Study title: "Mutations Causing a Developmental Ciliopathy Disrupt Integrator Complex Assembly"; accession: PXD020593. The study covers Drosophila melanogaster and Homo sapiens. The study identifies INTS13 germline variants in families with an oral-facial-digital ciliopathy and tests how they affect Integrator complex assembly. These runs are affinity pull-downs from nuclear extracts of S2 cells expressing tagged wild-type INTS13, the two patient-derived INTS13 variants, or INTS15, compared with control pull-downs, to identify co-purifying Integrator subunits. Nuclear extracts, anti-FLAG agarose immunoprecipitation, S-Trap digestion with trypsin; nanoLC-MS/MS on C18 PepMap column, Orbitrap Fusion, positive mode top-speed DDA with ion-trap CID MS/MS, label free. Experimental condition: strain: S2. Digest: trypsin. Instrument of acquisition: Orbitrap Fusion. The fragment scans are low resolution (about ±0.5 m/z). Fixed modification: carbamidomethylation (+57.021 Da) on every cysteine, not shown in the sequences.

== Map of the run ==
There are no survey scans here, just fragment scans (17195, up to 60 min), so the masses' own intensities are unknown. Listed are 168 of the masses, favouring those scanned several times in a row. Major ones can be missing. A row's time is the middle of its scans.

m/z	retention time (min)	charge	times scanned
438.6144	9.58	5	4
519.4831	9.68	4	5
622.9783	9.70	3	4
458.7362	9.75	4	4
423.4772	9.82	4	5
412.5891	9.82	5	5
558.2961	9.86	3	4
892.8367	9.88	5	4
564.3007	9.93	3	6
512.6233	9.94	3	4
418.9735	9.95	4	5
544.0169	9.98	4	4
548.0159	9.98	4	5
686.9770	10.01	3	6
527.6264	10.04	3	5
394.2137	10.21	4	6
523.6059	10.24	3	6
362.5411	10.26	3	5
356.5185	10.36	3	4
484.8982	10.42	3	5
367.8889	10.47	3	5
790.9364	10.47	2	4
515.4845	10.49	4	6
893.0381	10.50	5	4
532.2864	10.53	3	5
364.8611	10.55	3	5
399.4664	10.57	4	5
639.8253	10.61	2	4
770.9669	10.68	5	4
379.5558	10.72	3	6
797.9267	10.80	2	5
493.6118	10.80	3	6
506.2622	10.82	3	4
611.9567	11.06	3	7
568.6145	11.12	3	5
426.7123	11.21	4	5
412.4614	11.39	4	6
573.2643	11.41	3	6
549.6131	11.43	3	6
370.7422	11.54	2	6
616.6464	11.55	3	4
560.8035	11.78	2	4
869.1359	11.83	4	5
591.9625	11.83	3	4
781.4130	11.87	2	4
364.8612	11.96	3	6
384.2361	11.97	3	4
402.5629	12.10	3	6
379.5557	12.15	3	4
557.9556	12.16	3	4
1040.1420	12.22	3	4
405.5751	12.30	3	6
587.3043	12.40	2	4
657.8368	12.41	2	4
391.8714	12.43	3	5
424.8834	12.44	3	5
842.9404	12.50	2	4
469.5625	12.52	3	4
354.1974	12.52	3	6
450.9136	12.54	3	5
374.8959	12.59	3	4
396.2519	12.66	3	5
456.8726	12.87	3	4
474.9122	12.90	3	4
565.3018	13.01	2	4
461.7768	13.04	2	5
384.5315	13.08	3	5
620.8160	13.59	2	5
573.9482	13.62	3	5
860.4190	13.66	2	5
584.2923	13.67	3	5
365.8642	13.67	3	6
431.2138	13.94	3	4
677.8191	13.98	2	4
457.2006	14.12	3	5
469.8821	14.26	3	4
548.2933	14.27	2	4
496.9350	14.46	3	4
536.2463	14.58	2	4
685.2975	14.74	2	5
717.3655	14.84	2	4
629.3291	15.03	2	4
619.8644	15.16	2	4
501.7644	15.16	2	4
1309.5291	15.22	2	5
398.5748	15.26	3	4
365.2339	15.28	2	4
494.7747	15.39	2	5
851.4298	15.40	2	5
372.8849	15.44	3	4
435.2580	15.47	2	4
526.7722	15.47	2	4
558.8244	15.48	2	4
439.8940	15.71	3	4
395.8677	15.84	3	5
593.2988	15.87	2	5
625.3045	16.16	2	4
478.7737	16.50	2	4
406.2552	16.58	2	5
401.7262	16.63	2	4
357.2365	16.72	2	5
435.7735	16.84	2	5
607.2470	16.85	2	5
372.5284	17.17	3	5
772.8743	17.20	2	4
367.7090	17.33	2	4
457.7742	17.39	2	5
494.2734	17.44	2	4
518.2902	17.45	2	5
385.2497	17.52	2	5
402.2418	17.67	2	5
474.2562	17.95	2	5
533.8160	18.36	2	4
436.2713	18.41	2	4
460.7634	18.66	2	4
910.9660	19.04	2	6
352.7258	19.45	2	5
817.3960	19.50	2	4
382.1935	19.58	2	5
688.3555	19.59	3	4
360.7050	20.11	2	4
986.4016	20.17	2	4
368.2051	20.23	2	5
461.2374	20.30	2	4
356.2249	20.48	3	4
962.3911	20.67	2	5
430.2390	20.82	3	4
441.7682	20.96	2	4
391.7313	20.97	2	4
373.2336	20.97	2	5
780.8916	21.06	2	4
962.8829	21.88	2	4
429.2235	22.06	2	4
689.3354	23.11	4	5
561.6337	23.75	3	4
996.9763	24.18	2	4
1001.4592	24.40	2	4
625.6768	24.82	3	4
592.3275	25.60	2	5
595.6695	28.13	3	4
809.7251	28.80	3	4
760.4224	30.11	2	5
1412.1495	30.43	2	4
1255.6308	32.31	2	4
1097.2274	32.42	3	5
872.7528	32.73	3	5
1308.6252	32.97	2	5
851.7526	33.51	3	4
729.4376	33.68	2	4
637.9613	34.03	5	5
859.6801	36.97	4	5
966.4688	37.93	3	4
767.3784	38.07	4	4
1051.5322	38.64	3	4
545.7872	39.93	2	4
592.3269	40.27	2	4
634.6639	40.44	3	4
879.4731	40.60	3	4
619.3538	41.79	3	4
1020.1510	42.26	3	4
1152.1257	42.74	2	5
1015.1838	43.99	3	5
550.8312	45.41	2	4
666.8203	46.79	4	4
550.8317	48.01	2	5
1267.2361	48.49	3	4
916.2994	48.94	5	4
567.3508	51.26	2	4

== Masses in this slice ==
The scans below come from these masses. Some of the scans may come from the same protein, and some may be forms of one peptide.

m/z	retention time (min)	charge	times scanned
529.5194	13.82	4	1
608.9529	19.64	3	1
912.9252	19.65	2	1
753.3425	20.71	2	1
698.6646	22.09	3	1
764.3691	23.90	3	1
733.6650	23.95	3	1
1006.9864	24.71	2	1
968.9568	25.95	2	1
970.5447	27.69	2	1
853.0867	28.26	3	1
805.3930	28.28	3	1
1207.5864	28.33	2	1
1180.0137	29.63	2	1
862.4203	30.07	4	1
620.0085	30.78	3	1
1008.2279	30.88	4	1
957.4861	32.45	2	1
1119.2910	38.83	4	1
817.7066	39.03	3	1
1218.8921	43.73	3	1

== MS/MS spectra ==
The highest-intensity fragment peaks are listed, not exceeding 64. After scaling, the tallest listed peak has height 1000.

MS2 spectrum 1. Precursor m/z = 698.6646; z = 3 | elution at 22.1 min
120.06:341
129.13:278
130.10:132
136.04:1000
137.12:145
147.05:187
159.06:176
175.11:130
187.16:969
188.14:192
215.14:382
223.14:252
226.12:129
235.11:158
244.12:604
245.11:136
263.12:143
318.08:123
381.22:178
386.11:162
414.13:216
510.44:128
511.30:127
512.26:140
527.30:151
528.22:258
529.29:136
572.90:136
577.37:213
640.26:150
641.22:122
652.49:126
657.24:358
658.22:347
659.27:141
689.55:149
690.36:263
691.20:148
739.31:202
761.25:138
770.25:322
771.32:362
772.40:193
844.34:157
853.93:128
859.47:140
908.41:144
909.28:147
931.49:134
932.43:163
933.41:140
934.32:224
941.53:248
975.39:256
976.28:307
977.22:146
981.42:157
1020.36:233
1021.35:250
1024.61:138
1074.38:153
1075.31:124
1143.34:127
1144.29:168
Fragment matches: [(147.05, "y1 +K"), (244.12, "y2 +P"), (381.22, "y3 +H"), (528.22, "y4 +F"), (657.24, "y5 +E"), (770.25, "y6 +L"), (933.41, "y7 +Y"), (1020.36, "y8 +S"), (215.14, "b2 +TL"), (975.39, "b8"), (1074.38, "b9 +V"), (226.12, "y2-18"), (640.26, "y5-17"), (931.49, "y15-18^2"), (187.16, "a2"), (120.06, "F immonium"), (136.04, "Y immonium"), (1075.31, "b9 13C")]
ID: TLYDHTDEVSYLEFHPK [0.99]

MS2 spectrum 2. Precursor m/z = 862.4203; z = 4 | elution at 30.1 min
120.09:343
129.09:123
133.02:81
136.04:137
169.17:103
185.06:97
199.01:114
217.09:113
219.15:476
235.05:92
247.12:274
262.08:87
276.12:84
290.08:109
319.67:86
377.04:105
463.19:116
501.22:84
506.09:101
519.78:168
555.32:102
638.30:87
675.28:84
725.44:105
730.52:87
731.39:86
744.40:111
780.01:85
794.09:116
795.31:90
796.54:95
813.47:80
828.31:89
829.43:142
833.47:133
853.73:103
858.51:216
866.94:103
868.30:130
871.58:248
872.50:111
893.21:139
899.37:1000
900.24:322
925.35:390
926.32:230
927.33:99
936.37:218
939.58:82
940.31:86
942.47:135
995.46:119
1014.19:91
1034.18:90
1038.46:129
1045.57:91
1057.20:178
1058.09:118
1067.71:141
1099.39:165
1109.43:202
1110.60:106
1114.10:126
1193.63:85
Fragment matches: [(501.22, "y4"), (638.30, "y5 +H"), (319.67, "y5^2"), (868.30, "y7 +TE"), (925.35, "y8 +G"), (1038.46, "y9 +I"), (519.78, "y9^2"), (1109.43, "y10 +A"), (555.32, "y10^2"), (871.58, "y16^2"), (1057.20, "y19^2 +SFH"), (1193.63, "y21^2 +CL"), (866.94, "y23^3 +VL"), (899.37, "y24^3 +P"), (1067.71, "y28^3"), (247.12, "b2 +VF"), (219.15, "a2"), (463.19, "b4 or y8^2"), (120.09, "F immonium"), (136.04, "Y immonium"), (926.32, "y8 13C"), (1110.60, "y10 13C")]
ID: VFTDCEPVLCLSFHPTGDYVAIGTEHNVLR [0.99]

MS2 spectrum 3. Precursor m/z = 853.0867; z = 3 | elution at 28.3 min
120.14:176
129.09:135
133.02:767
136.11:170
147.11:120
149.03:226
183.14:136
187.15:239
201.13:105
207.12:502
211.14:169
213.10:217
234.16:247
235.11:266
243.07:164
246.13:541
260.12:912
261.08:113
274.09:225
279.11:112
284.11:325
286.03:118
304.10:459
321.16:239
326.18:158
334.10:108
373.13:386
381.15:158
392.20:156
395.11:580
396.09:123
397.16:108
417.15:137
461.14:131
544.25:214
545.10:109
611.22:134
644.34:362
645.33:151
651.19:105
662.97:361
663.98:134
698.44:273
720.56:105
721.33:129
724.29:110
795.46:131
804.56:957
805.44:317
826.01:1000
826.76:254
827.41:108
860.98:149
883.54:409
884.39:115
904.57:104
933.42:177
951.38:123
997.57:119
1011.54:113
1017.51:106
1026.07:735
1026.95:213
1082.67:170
Fragment matches: [(147.11, "y1 +K"), (234.16, "y2 +S"), (321.16, "y3 +S"), (644.34, "y6 +PLI"), (1011.54, "y9 +ETH"), (662.97, "y12^2 +PTD"), (698.44, "y13^2 +A"), (804.56, "y15^2 +PD"), (860.98, "y16^2 +L"), (904.57, "y17^2 +S"), (260.12, "b2 +MQ"), (373.13, "b3 +L"), (651.19, "b5 +YD"), (129.09, "y1-18"), (304.10, "y3-17"), (243.07, "b2-17"), (933.42, "b8-17"), (136.11, "Y immonium"), (645.33, "y6 13C")]
ID: MQLYDVSLPDAPTDETHPLISSK [0.99]

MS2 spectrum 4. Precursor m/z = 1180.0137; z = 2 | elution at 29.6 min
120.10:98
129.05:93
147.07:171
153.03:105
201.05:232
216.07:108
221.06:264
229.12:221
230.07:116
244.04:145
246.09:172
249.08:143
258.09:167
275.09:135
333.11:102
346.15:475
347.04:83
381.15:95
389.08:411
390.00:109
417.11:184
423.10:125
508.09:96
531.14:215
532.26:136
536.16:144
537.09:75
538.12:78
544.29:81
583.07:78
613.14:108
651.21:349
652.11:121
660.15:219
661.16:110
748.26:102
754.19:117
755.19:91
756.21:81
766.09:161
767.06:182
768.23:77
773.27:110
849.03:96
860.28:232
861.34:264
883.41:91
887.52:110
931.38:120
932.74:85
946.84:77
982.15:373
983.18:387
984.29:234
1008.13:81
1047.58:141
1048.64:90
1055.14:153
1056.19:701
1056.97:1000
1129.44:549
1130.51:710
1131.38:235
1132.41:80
Fragment matches: [(147.07, "y1 +K"), (275.09, "y2 +Q"), (417.11, "y4 +AA"), (531.14, "y5 +N"), (660.15, "y6 +E"), (773.27, "y7 +L"), (860.28, "y8 +S"), (931.38, "y9 +A"), (1129.44, "y11 +PT"), (1056.19, "y19^2"), (249.08, "b2 +TF"), (129.05, "y1-18"), (258.09, "y2-17"), (766.09, "b6-18"), (221.06, "a2"), (346.15, "y3 or b3"), (120.10, "F immonium"), (661.16, "y6 13C")]
ID: TFPMCFDDTDPTASLENAAQK [0.99]

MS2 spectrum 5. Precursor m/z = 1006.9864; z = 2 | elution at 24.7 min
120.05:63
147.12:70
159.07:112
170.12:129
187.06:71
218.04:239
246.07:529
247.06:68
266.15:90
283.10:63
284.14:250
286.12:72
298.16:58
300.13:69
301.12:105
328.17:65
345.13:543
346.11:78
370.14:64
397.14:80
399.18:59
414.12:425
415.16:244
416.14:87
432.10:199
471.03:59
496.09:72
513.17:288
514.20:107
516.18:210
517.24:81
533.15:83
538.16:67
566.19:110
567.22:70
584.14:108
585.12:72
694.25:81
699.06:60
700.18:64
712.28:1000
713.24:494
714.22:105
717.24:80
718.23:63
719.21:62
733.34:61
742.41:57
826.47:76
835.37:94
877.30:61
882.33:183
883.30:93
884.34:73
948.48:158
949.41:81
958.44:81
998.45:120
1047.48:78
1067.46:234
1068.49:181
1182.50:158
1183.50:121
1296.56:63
Fragment matches: [(147.12, "y1 +K"), (533.15, "y5"), (877.30, "y9"), (948.48, "y10 +A"), (516.18, "y5-17"), (835.37, "b9-18"), (566.19, "a6"), (120.05, "F immonium"), (517.24, "y5-17 13C"), (949.41, "y10 13C")]
ID: AGAFSCDGSLVATGSVDASIK [0.90]

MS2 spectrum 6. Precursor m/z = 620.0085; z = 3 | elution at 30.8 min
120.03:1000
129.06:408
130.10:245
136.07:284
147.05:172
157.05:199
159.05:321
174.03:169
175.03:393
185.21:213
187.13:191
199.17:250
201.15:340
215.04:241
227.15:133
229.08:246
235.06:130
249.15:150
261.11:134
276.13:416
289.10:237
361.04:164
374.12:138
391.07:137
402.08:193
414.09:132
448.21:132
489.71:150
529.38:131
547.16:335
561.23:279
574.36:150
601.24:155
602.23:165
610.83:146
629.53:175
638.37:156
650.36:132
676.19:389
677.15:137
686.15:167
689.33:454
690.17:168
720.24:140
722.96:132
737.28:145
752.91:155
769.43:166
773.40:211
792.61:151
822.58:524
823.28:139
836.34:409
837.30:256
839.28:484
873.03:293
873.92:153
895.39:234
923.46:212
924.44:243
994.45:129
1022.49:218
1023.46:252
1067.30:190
Fragment matches: [(175.03, "y1 +R"), (361.04, "y3 +AD"), (547.16, "y4 +W"), (689.33, "y6 +AA"), (836.34, "y7 +F"), (561.23, "y9^2 +WV"), (822.58, "y14^2"), (873.03, "y15^2 +T"), (215.04, "b2 +LT"), (923.46, "b8"), (1022.49, "b9 +V"), (157.05, "y1-18"), (601.24, "y5-17"), (187.13, "a2"), (638.37, "a6"), (120.03, "F immonium"), (159.05, "W immonium"), (690.17, "y6 13C"), (837.30, "y7 13C")]
ID: LTVVRPAWVFAAWADR [0.99]

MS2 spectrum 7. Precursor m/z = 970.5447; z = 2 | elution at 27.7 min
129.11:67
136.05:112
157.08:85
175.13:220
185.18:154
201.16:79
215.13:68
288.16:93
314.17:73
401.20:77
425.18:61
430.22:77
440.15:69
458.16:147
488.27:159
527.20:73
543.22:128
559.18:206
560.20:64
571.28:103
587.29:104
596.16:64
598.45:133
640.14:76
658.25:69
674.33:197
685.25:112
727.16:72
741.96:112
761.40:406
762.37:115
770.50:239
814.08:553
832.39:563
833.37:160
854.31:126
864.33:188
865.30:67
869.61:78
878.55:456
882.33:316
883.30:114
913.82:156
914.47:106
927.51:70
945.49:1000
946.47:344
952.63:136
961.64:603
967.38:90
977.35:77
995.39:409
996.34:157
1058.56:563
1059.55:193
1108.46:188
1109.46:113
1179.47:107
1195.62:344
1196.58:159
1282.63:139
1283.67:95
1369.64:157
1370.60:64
Fragment matches: [(175.13, "y1 +R"), (288.16, "y2 +L"), (488.27, "y4 +SL"), (587.29, "y5 +V"), (674.33, "y6 +S"), (761.40, "y7 +S"), (832.39, "y8 +A"), (945.49, "y9 +L"), (1058.56, "y10 +I"), (1195.62, "y11 +H"), (598.45, "y11^2"), (1282.63, "y12 +S"), (1369.64, "y13 +S"), (685.25, "y13^2"), (741.96, "y14^2 +L"), (814.08, "y16^2 +SG"), (878.55, "y17^2 +E"), (913.82, "y18^2 +A"), (185.18, "b2 +LA"), (314.17, "b3 +E"), (458.16, "b5 +SG"), (571.28, "b6 +L"), (658.25, "b7 +S"), (882.33, "b9 +SH"), (995.39, "b10 +I"), (1108.46, "b11 +L"), (1179.47, "b12 +A"), (927.51, "y9-18"), (869.61, "y17-18^2"), (440.15, "b5-18"), (640.14, "b7-18"), (864.33, "b9-18"), (977.35, "b10-18"), (157.08, "a2"), (430.22, "a5"), (543.22, "a6"), (854.31, "a9"), (770.50, "y15^2 or b16^2"), (961.64, "parent-18^2"), (762.37, "y7 13C"), (833.37, "y8 13C"), (865.30, "b9-18 13C"), (883.30, "b9 13C"), (946.47, "y9 13C"), (996.34, "b10 13C"), (1059.55, "y10 13C"), (1109.46, "b11 13C"), (1196.58, "y11 13C"), (1283.67, "y12 13C"), (1370.60, "y13 13C")]
ID: LAESGLSSHILASSVSLLR [0.99]

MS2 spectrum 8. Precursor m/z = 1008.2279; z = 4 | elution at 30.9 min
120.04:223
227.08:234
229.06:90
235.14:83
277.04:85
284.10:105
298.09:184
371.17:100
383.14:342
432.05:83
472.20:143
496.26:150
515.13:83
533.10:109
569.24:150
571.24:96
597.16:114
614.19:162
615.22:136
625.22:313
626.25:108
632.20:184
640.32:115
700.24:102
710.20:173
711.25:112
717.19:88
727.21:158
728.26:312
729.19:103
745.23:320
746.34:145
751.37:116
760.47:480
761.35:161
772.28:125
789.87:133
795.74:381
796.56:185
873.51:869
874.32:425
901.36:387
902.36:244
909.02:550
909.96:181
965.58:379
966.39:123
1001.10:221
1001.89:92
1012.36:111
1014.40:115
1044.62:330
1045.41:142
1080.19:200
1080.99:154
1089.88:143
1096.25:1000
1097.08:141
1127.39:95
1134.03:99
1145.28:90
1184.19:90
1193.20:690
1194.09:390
Fragment matches: [(284.10, "y2 +HK"), (371.17, "y3 +S"), (472.20, "y4 +T"), (571.24, "y5 +V"), (760.47, "y13^2"), (873.51, "y15^2 +PE"), (909.02, "y16^2 +A"), (965.58, "y17^2 +L"), (1001.10, "y18^2 +A"), (1044.62, "y19^2 +S"), (1080.19, "y20^2 +A"), (1193.20, "y22^2 +PE"), (795.74, "y22^3"), (1096.25, "y30^3"), (533.10, "b5"), (632.20, "b6 +V"), (745.23, "b7 +L"), (1012.36, "b10 +PGI"), (1127.39, "b11 +D"), (515.13, "b5-18"), (614.19, "b6-18"), (728.26, "b7-17"), (1134.03, "b22-18^2 or y31^3"), (120.04, "F immonium"), (729.19, "b7-17 13C"), (746.34, "b7 13C")]
ID: TNSDDVLPGIDLEFEPEASALAPEPHSYETAYVTSHK [0.90]

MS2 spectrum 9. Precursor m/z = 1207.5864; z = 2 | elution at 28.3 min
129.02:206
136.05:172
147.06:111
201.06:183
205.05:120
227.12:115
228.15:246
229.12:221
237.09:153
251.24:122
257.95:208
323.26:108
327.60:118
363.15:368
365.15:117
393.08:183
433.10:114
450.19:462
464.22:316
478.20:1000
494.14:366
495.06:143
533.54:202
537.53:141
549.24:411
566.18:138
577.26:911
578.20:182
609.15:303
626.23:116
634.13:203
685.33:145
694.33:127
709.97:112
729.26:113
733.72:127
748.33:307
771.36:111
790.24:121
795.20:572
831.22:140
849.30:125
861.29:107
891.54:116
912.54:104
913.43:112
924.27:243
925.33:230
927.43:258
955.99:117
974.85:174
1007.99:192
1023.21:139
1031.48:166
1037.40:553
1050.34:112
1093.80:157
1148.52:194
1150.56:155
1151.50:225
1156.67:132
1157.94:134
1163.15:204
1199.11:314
Fragment matches: [(147.06, "y1 +K"), (363.15, "y3 +SE"), (494.14, "y4 +M"), (609.15, "y5 +D"), (795.20, "y6 +W"), (924.27, "y7 +E"), (1151.50, "y9 +QV"), (1037.40, "y18^2"), (228.15, "b2 +LN"), (478.20, "b4 +IH"), (577.26, "b5 +V"), (748.33, "b7 +GN"), (849.30, "b8 +T"), (1148.52, "b11 +SLV"), (129.02, "y1-18"), (1031.48, "b10-18"), (450.19, "a4"), (549.24, "a5"), (495.06, "y4 13C"), (578.20, "b5 13C")]
ID: LNIHVGNTSLVDQVEWDMSEK [0.99]

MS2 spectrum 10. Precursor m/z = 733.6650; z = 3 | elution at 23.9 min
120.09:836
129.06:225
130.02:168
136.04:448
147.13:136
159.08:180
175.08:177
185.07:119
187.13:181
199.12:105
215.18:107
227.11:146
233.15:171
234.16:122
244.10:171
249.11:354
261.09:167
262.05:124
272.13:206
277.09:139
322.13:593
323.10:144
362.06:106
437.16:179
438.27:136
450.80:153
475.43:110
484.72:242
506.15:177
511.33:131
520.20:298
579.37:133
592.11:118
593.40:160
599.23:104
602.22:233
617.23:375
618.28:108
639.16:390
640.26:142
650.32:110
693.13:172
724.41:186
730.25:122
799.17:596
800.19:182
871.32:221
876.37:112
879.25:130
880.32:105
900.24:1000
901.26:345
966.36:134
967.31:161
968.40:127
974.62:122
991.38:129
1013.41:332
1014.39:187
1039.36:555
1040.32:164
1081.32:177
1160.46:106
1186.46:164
Fragment matches: [(175.08, "y1 +R"), (322.13, "y2 +F"), (437.16, "y3 +D"), (639.16, "y5 +SD"), (799.17, "y6 +C"), (900.24, "y7 +T"), (450.80, "y7^2"), (1013.41, "y8 +L"), (1160.46, "y9 +F"), (693.13, "y12^2 +GPA"), (277.09, "b2 +YI"), (602.22, "b5 +THS"), (871.32, "b8 +PN[Deamidated]G"), (484.72, "b9^2 +P"), (1039.36, "b10 +A"), (520.20, "b10^2"), (1186.46, "b11 +F"), (650.32, "b12^2 +L"), (511.33, "b10-18^2"), (249.11, "a2"), (120.09, "F immonium"), (136.04, "Y immonium"), (640.26, "y5 13C"), (800.19, "y6 13C"), (901.26, "y7 13C"), (1014.39, "y8 13C"), (1040.32, "b10 13C")]
ID: YITHSPN[Deamidated]GPAFLTCSDDFR [0.95]

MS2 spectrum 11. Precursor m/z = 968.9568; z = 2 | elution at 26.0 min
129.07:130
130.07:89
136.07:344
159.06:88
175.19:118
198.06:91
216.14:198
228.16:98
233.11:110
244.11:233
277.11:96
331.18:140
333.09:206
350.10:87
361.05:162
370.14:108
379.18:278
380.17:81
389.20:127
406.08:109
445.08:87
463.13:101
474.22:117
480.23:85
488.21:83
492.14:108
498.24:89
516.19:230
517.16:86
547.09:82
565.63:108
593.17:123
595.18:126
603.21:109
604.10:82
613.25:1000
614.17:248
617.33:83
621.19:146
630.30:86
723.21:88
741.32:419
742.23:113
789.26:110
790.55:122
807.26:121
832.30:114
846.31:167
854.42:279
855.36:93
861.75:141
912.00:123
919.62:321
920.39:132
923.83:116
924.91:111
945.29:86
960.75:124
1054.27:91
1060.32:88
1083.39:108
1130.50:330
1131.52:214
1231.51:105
Fragment matches: [(175.19, "y1 +R"), (389.20, "y3 +LT"), (488.21, "y4 +V"), (617.33, "y5 +E"), (846.31, "y7 +ND"), (945.29, "y8 +V"), (1060.32, "y9 +D"), (1231.51, "y11 +GN"), (593.17, "b5"), (233.11, "a2")]
ID: IFCGDLGNDVNDEVLTR [0.90]

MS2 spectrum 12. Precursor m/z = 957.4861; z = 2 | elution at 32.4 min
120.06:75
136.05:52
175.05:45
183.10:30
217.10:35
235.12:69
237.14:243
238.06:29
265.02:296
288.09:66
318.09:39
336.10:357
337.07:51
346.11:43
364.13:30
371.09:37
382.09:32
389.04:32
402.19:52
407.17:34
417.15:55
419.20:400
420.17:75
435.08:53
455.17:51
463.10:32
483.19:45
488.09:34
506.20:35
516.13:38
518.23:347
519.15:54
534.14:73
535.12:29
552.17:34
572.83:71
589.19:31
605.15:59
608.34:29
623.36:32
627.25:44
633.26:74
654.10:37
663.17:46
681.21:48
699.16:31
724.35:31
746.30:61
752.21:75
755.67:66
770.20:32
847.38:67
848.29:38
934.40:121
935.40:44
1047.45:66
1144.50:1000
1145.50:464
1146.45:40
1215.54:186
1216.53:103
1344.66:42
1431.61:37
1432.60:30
Fragment matches: [(175.05, "y1 +R"), (419.20, "y3 +PF"), (518.23, "y4 +V"), (633.26, "y5 +D"), (746.30, "y6 +I"), (847.38, "y7 +T"), (934.40, "y8 +S"), (1047.45, "y9 +L"), (1144.50, "y10 +P"), (572.83, "y10^2"), (1215.54, "y11 +A"), (608.34, "y11^2"), (1344.66, "y12 +E"), (1431.61, "y13 +S"), (265.02, "b2 +TY"), (336.10, "b3 +A"), (483.19, "b4 +F"), (699.16, "b6 +SE"), (770.20, "b7 +A"), (402.19, "y3-17"), (318.09, "b3-18"), (552.17, "b5-18"), (681.21, "b6-18"), (752.21, "b7-18"), (237.14, "a2"), (455.17, "a4"), (120.06, "F immonium"), (136.05, "Y immonium"), (420.17, "y3 13C"), (519.15, "y4 13C"), (848.29, "y7 13C"), (935.40, "y8 13C"), (1145.50, "y10 13C"), (1216.53, "y11 13C"), (1432.60, "y13 13C")]
ID: TYAFSEAPLSTIDVPFR [0.99]

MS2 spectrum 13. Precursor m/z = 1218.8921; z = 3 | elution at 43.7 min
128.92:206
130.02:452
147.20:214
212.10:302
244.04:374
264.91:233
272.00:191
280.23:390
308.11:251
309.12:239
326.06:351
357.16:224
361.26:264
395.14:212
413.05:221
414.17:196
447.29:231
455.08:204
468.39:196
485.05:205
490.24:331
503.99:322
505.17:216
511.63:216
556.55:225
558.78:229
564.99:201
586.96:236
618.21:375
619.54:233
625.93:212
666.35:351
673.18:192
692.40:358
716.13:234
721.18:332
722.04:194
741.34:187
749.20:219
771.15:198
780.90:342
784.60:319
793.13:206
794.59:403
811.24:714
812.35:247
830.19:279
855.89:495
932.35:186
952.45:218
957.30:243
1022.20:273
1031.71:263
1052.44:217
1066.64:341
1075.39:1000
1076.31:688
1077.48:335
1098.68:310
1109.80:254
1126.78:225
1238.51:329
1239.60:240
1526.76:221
Fragment matches: [(147.20, "y1 +K"), (361.26, "y3 +IT"), (490.24, "y4 +E"), (1075.39, "y9"), (1238.51, "y10 +Y"), (503.99, "b5"), (811.24, "b8 +PPI"), (1022.20, "b10 +PN"), (511.63, "b10^2"), (128.92, "y1-18"), (793.13, "b8-18 or y13^2"), (812.35, "b8 13C"), (1076.31, "y9 13C"), (1239.60, "y10 13C")]
ID: EGETSPPIPNPVWTFEQCFAEYPDMLEEITK [0.90]

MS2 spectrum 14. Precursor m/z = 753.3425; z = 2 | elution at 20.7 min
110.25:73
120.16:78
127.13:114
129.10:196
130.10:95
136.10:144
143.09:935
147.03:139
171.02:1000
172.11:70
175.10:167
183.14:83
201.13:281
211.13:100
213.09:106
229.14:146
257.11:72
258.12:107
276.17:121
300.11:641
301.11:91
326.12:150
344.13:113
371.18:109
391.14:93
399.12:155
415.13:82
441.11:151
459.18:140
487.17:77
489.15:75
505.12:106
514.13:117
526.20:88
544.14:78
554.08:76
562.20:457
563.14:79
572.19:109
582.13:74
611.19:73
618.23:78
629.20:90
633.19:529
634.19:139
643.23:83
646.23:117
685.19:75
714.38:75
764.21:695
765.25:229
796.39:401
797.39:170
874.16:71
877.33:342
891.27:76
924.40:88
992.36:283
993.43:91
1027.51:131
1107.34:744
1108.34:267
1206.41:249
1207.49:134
Fragment matches: [(147.03, "y1 +K"), (276.17, "y2 +E"), (391.14, "y3 +D"), (505.12, "y4 +N"), (562.20, "y5 +G"), (633.19, "y6 +A"), (764.21, "y7 +M"), (877.33, "y8 +I"), (992.36, "y9 +D"), (1107.34, "y10 +D"), (554.08, "y10^2"), (1206.41, "y11 +V"), (171.02, "b2 +AV"), (300.11, "b3 +E"), (399.12, "b4 +V"), (514.13, "b5 +D"), (629.20, "b6 +D"), (129.10, "y1-18"), (258.12, "y2-18"), (487.17, "y4-18"), (544.14, "y5-18"), (611.19, "b6-18"), (143.09, "a2"), (371.18, "a4"), (714.38, "a7"), (563.14, "y5 13C"), (634.19, "y6 13C"), (765.25, "y7 13C"), (993.43, "y9 13C"), (1108.34, "y10 13C"), (1207.49, "y11 13C")]
ID: AVEVDDIMAGNDEK [0.99]

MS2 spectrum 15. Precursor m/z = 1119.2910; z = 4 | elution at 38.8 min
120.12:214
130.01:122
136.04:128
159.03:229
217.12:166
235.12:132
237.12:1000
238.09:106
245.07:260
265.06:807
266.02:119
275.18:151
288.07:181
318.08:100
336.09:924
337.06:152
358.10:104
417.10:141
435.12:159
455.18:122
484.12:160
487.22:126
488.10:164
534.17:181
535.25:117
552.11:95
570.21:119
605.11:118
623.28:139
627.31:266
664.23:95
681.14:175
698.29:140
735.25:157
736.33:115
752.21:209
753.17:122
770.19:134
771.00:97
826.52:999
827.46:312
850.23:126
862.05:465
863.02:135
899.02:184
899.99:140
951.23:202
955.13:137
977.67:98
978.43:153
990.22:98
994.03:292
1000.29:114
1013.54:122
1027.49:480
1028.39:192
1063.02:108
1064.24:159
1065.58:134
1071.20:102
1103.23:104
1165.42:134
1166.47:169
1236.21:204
Compared with scan 12, this peptide measures about 2560.18 Da heavier. Shared peaks include scan 12's b2, b3 and b7.
Fragment matches: [(275.18, "y2 +KK"), (664.23, "y5 +EME"), (735.25, "y6 +A"), (850.23, "y7 +D"), (951.23, "y8 +T"), (1165.42, "y10 +TL"), (826.52, "y14^2"), (862.05, "y15^2 +A"), (955.13, "y16^2 +W"), (994.03, "y26^3"), (265.06, "b2 +TY"), (336.09, "b3 +A"), (570.21, "b5 +FS"), (770.19, "b7 +EA"), (130.01, "y1-17"), (318.08, "b3-18"), (552.11, "b5-18"), (681.14, "b6-18"), (752.21, "b7-18"), (237.12, "a2"), (455.18, "a4"), (120.12, "F immonium"), (136.04, "Y immonium"), (159.03, "W immonium"), (753.17, "b7-18 13C")]
ID: TYAFSEAPLSTIDVPFRNPSDADAWAPFLETLTDAEMEKK [0.90]

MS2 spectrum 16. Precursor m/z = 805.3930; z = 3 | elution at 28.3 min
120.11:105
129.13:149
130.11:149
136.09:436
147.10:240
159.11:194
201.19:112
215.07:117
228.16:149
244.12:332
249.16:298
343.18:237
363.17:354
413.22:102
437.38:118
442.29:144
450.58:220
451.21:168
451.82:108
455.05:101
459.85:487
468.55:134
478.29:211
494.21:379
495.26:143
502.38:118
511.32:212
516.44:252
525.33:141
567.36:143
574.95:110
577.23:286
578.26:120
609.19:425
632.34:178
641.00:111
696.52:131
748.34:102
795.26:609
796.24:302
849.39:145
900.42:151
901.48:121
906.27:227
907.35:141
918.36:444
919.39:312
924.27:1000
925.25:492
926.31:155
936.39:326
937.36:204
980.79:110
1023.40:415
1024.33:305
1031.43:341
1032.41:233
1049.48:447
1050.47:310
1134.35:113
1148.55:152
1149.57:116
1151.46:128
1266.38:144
The same neutral mass as scan 9, at another charge and at about the same time. Recurring here: scan 9's b11, y1, y3, y4, y5, y6, y7 and y9.
Fragment matches: [(147.10, "y1 +K"), (363.17, "y3 +SE"), (494.21, "y4 +M"), (609.19, "y5 +D"), (795.26, "y6 +W"), (924.27, "y7 +E"), (1023.40, "y8 +V"), (1151.46, "y9 +Q"), (1266.38, "y10 +D"), (228.16, "b2 +LN"), (478.29, "b4 +IH"), (577.23, "b5 +V"), (748.34, "b7 +GN"), (849.39, "b8 +T"), (936.39, "b9 +S"), (1049.48, "b10 +L"), (525.33, "b10^2"), (1148.55, "b11 +V"), (574.95, "b11^2"), (632.34, "b12^2 +D"), (696.52, "b13^2 +Q"), (129.13, "y1-18"), (906.27, "y7-18"), (516.44, "b10-18^2"), (1134.35, "b20^2 or y9-17"), (159.11, "W immonium"), (495.26, "y4 13C"), (578.26, "b5 13C"), (796.24, "y6 13C"), (907.35, "y7-18 13C"), (925.25, "y7 13C"), (937.36, "b9 13C"), (1024.33, "y8 13C"), (1050.47, "b10 13C"), (1149.57, "b11 13C")]
ID: LNIHVGNTSLVDQVEWDMSEK [0.99]

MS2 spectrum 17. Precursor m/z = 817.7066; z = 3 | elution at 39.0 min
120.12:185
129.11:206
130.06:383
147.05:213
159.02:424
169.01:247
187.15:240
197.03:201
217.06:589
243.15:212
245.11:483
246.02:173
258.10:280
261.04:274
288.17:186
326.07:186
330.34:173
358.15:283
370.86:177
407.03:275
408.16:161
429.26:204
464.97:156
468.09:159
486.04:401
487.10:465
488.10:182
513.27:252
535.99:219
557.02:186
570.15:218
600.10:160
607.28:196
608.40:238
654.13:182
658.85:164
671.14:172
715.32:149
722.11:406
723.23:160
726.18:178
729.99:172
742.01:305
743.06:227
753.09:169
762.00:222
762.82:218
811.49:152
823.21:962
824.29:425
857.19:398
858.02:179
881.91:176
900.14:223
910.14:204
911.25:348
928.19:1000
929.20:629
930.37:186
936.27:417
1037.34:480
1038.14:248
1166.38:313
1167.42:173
Fragment matches: [(147.05, "y1 +K"), (407.03, "y3 +ME"), (535.99, "y4 +E"), (607.28, "y5 +A"), (722.11, "y6 +D"), (823.21, "y7 +T"), (936.27, "y8 +L"), (1037.34, "y9 +T"), (1166.38, "y10 +E"), (600.10, "b6"), (671.14, "b7 +A"), (857.19, "b8 +W"), (928.19, "b9 +A"), (881.91, "y15-18^2"), (654.13, "b7-17"), (910.14, "b9-18"), (911.25, "b9-17"), (159.02, "W immonium"), (723.23, "y6 13C"), (824.29, "y7 13C"), (858.02, "b8 13C"), (929.20, "b9 13C"), (1167.42, "y10 13C")]
ID: NPSDADAWAPFLETLTDAEMEK [0.99]

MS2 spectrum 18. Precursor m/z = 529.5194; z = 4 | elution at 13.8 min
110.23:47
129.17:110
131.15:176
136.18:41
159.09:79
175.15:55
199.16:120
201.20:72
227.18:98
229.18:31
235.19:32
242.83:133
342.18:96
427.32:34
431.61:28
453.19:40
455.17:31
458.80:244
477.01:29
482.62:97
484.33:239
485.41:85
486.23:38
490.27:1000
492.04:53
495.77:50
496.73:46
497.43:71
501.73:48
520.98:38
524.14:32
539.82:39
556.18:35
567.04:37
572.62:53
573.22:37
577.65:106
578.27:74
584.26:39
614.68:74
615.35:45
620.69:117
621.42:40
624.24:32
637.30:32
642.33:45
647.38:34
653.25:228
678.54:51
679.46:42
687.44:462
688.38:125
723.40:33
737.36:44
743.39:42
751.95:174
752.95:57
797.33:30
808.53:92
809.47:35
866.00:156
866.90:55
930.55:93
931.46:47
Fragment matches: [(175.15, "y1 +R"), (484.33, "y4 +PVI"), (242.83, "y4^2"), (621.42, "y5 +H"), (687.44, "y12^2"), (458.80, "y12^3"), (751.95, "y13^2 +E"), (808.53, "y14^2 +I"), (866.00, "y15^2 +D"), (930.55, "y16^2 +E"), (620.69, "y16^3"), (653.25, "y17^3 +P"), (159.09, "b2 +SA"), (131.15, "a2"), (485.41, "y4 13C")]
ID: SAPEDIEPGREQQGHPVIR [0.99]

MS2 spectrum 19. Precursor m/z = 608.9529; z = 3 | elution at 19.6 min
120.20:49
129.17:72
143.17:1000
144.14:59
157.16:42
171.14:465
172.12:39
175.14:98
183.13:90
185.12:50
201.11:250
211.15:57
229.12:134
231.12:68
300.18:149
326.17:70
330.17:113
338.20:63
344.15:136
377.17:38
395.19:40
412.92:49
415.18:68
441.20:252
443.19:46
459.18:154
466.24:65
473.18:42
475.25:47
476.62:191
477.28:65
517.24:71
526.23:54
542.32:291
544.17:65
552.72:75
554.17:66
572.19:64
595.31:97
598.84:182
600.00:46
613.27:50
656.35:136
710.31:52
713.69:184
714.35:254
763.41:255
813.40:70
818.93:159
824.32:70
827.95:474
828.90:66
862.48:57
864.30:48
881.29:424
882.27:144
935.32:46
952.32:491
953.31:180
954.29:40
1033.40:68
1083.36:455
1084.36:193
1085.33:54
Against scan 14, the neutral mass is about 319.17 Da heavier. Recurring here: that scan's b2 and b3. Moved by the same mass: that scan's y1 to 466.24 (y3 here), y2 to 595.31 (y4 here), y3 to 710.31 (y5 here), y4 to 824.32 (y6 here), y5 to 881.29 (y7 here).
Fragment matches: [(175.14, "y1 +R"), (338.20, "y2 +Y"), (466.24, "y3 +K"), (595.31, "y4 +E"), (710.31, "y5 +D"), (824.32, "y6 +N"), (881.29, "y7 +G"), (441.20, "y7^2"), (952.32, "y8 +A"), (476.62, "y8^2"), (1083.36, "y9 +M"), (542.32, "y9^2"), (598.84, "y10^2 +I"), (656.35, "y11^2 +D"), (713.69, "y12^2 +D"), (763.41, "y13^2 +V"), (827.95, "y14^2 +E"), (171.14, "b2 +AV"), (300.18, "b3 +E"), (157.16, "y1-18"), (864.30, "y7-17"), (818.93, "y14-18^2"), (143.17, "a2"), (882.27, "y7 13C"), (953.31, "y8 13C"), (1084.36, "y9 13C")]
ID: AVEVDDIMAGNDEKYR [0.99]

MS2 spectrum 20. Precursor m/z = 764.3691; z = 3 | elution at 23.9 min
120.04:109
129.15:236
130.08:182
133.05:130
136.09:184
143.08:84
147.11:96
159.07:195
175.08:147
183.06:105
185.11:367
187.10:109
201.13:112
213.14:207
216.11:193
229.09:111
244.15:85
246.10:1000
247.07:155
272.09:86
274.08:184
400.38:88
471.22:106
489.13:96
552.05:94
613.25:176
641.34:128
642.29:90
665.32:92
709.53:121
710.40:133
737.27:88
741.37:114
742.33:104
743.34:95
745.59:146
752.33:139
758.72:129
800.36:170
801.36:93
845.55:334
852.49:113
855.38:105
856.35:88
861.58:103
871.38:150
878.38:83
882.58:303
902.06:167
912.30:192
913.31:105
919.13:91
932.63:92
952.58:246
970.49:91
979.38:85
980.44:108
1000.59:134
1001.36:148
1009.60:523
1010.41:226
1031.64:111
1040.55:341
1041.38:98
Fragment matches: [(175.08, "y1 +R"), (665.32, "y5"), (752.33, "y6 +S"), (912.30, "y7 +C"), (613.25, "y11^2"), (641.34, "y12^2 +G"), (745.59, "y14^2 +AH"), (845.55, "y16^2 +AE"), (902.06, "y17^2 +I"), (952.58, "y18^2 +T"), (1009.60, "y19^2 +N"), (274.08, "b2 +CI"), (489.13, "b4 +NT"), (855.38, "b8-18"), (133.05, "a1"), (246.10, "a2"), (120.04, "F immonium"), (913.31, "y7 13C")]
ID: CINTIAEAHGGAAICSLEFTR [0.99]

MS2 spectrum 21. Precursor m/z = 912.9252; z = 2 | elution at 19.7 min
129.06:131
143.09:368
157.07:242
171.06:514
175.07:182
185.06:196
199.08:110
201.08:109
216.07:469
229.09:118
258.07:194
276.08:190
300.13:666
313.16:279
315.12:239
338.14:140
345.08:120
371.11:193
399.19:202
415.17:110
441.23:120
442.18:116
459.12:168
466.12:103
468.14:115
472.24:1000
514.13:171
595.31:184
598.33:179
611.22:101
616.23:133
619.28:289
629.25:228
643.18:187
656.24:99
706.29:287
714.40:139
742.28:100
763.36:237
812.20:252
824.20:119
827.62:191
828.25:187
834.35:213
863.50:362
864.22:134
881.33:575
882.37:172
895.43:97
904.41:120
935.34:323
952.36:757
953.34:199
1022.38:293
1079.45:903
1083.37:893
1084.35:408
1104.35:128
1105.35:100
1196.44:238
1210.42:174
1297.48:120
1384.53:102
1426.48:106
Same neutral mass as scan 19, at another charge and at about the same time. The peaks in common include scan 19's y3, y4, y6, y7, y8, y9, y11^2 and y13^2.
Fragment matches: [(175.07, "y1 +R"), (338.14, "y2 +Y"), (466.12, "y3 +K"), (595.31, "y4 +E"), (824.20, "y6 +ND"), (881.33, "y7 +G"), (952.36, "y8 +A"), (1083.37, "y9 +M"), (1196.44, "y10 +I"), (656.24, "y11^2 +D"), (1426.48, "y12 +D"), (763.36, "y13^2 +V"), (171.06, "b2 +AV"), (300.13, "b3 +E"), (399.19, "b4 +V"), (514.13, "b5 +D"), (629.25, "b6 +D"), (742.28, "b7 +I"), (157.07, "y1-18"), (935.34, "y8-17"), (611.22, "b6-18"), (143.09, "a2"), (371.11, "a4"), (882.37, "y7 13C"), (953.34, "y8 13C"), (1084.35, "y9 13C")]
ID: AVEVDDIMAGNDEKYR [0.99]

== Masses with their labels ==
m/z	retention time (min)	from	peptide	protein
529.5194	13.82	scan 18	SAPEDIEPGREQQGHPVIR	CstF50
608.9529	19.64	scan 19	AVEVDDIMAGNDEKYR	Snr1
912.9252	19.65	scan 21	AVEVDDIMAGNDEKYR	Snr1
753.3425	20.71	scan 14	AVEVDDIMAGNDEK	Snr1
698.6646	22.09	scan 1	TLYDHTDEVSYLEFHPK	CstF50
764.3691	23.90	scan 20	CINTIAEAHGGAAICSLEFTR	CstF50
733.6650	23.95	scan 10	YITHSPN[Deamidated]GPAFLTCSDDFR	CstF50
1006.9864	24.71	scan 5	AGAFSCDGSLVATGSVDASIK	CstF50
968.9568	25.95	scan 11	IFCGDLGNDVNDEVLTR	RNA-binding protein 42 (Q9VND7)
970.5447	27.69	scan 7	LAESGLSSHILASSVSLLR	Snr1
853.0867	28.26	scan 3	MQLYDVSLPDAPTDETHPLISSK	Rbbp5
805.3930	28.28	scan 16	LNIHVGNTSLVDQVEWDMSEK	Snr1
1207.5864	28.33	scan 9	LNIHVGNTSLVDQVEWDMSEK	Snr1
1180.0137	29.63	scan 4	TFPMCFDDTDPTASLENAAQK	Snr1
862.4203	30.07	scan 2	VFTDCEPVLCLSFHPTGDYVAIGTEHNVLR	CstF50
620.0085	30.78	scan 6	LTVVRPAWVFAAWADR	pbl
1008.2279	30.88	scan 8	TNSDDVLPGIDLEFEPEASALAPEPHSYETAYVTSHK	CstF50
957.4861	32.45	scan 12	TYAFSEAPLSTIDVPFR	Snr1
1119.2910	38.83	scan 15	TYAFSEAPLSTIDVPFRNPSDADAWAPFLETLTDAEMEKK	Snr1
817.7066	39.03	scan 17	NPSDADAWAPFLETLTDAEMEK	Snr1
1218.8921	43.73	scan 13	EGETSPPIPNPVWTFEQCFAEYPDMLEEITK	RNA helicase (Q7K4L8)

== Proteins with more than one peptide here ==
- Scans 1, 2, 5, 8, 10, 18 and 20: 7 peptides of Cleavage stimulation factor subunit 1 (CstF50, Q9V9V0). These scans cover residues 70-106, 111-131, 142-177, 206-235, 289-309 and 395-413 of its 424 residues.
- Scans 4, 7, 9, 12, 14, 15, 16, 17, 19 and 21: 8 peptides of GH08712p (Snr1, Q24090). These scans cover residues 59-93, 147-167, 251-271 and 310-349 of its 370 residues.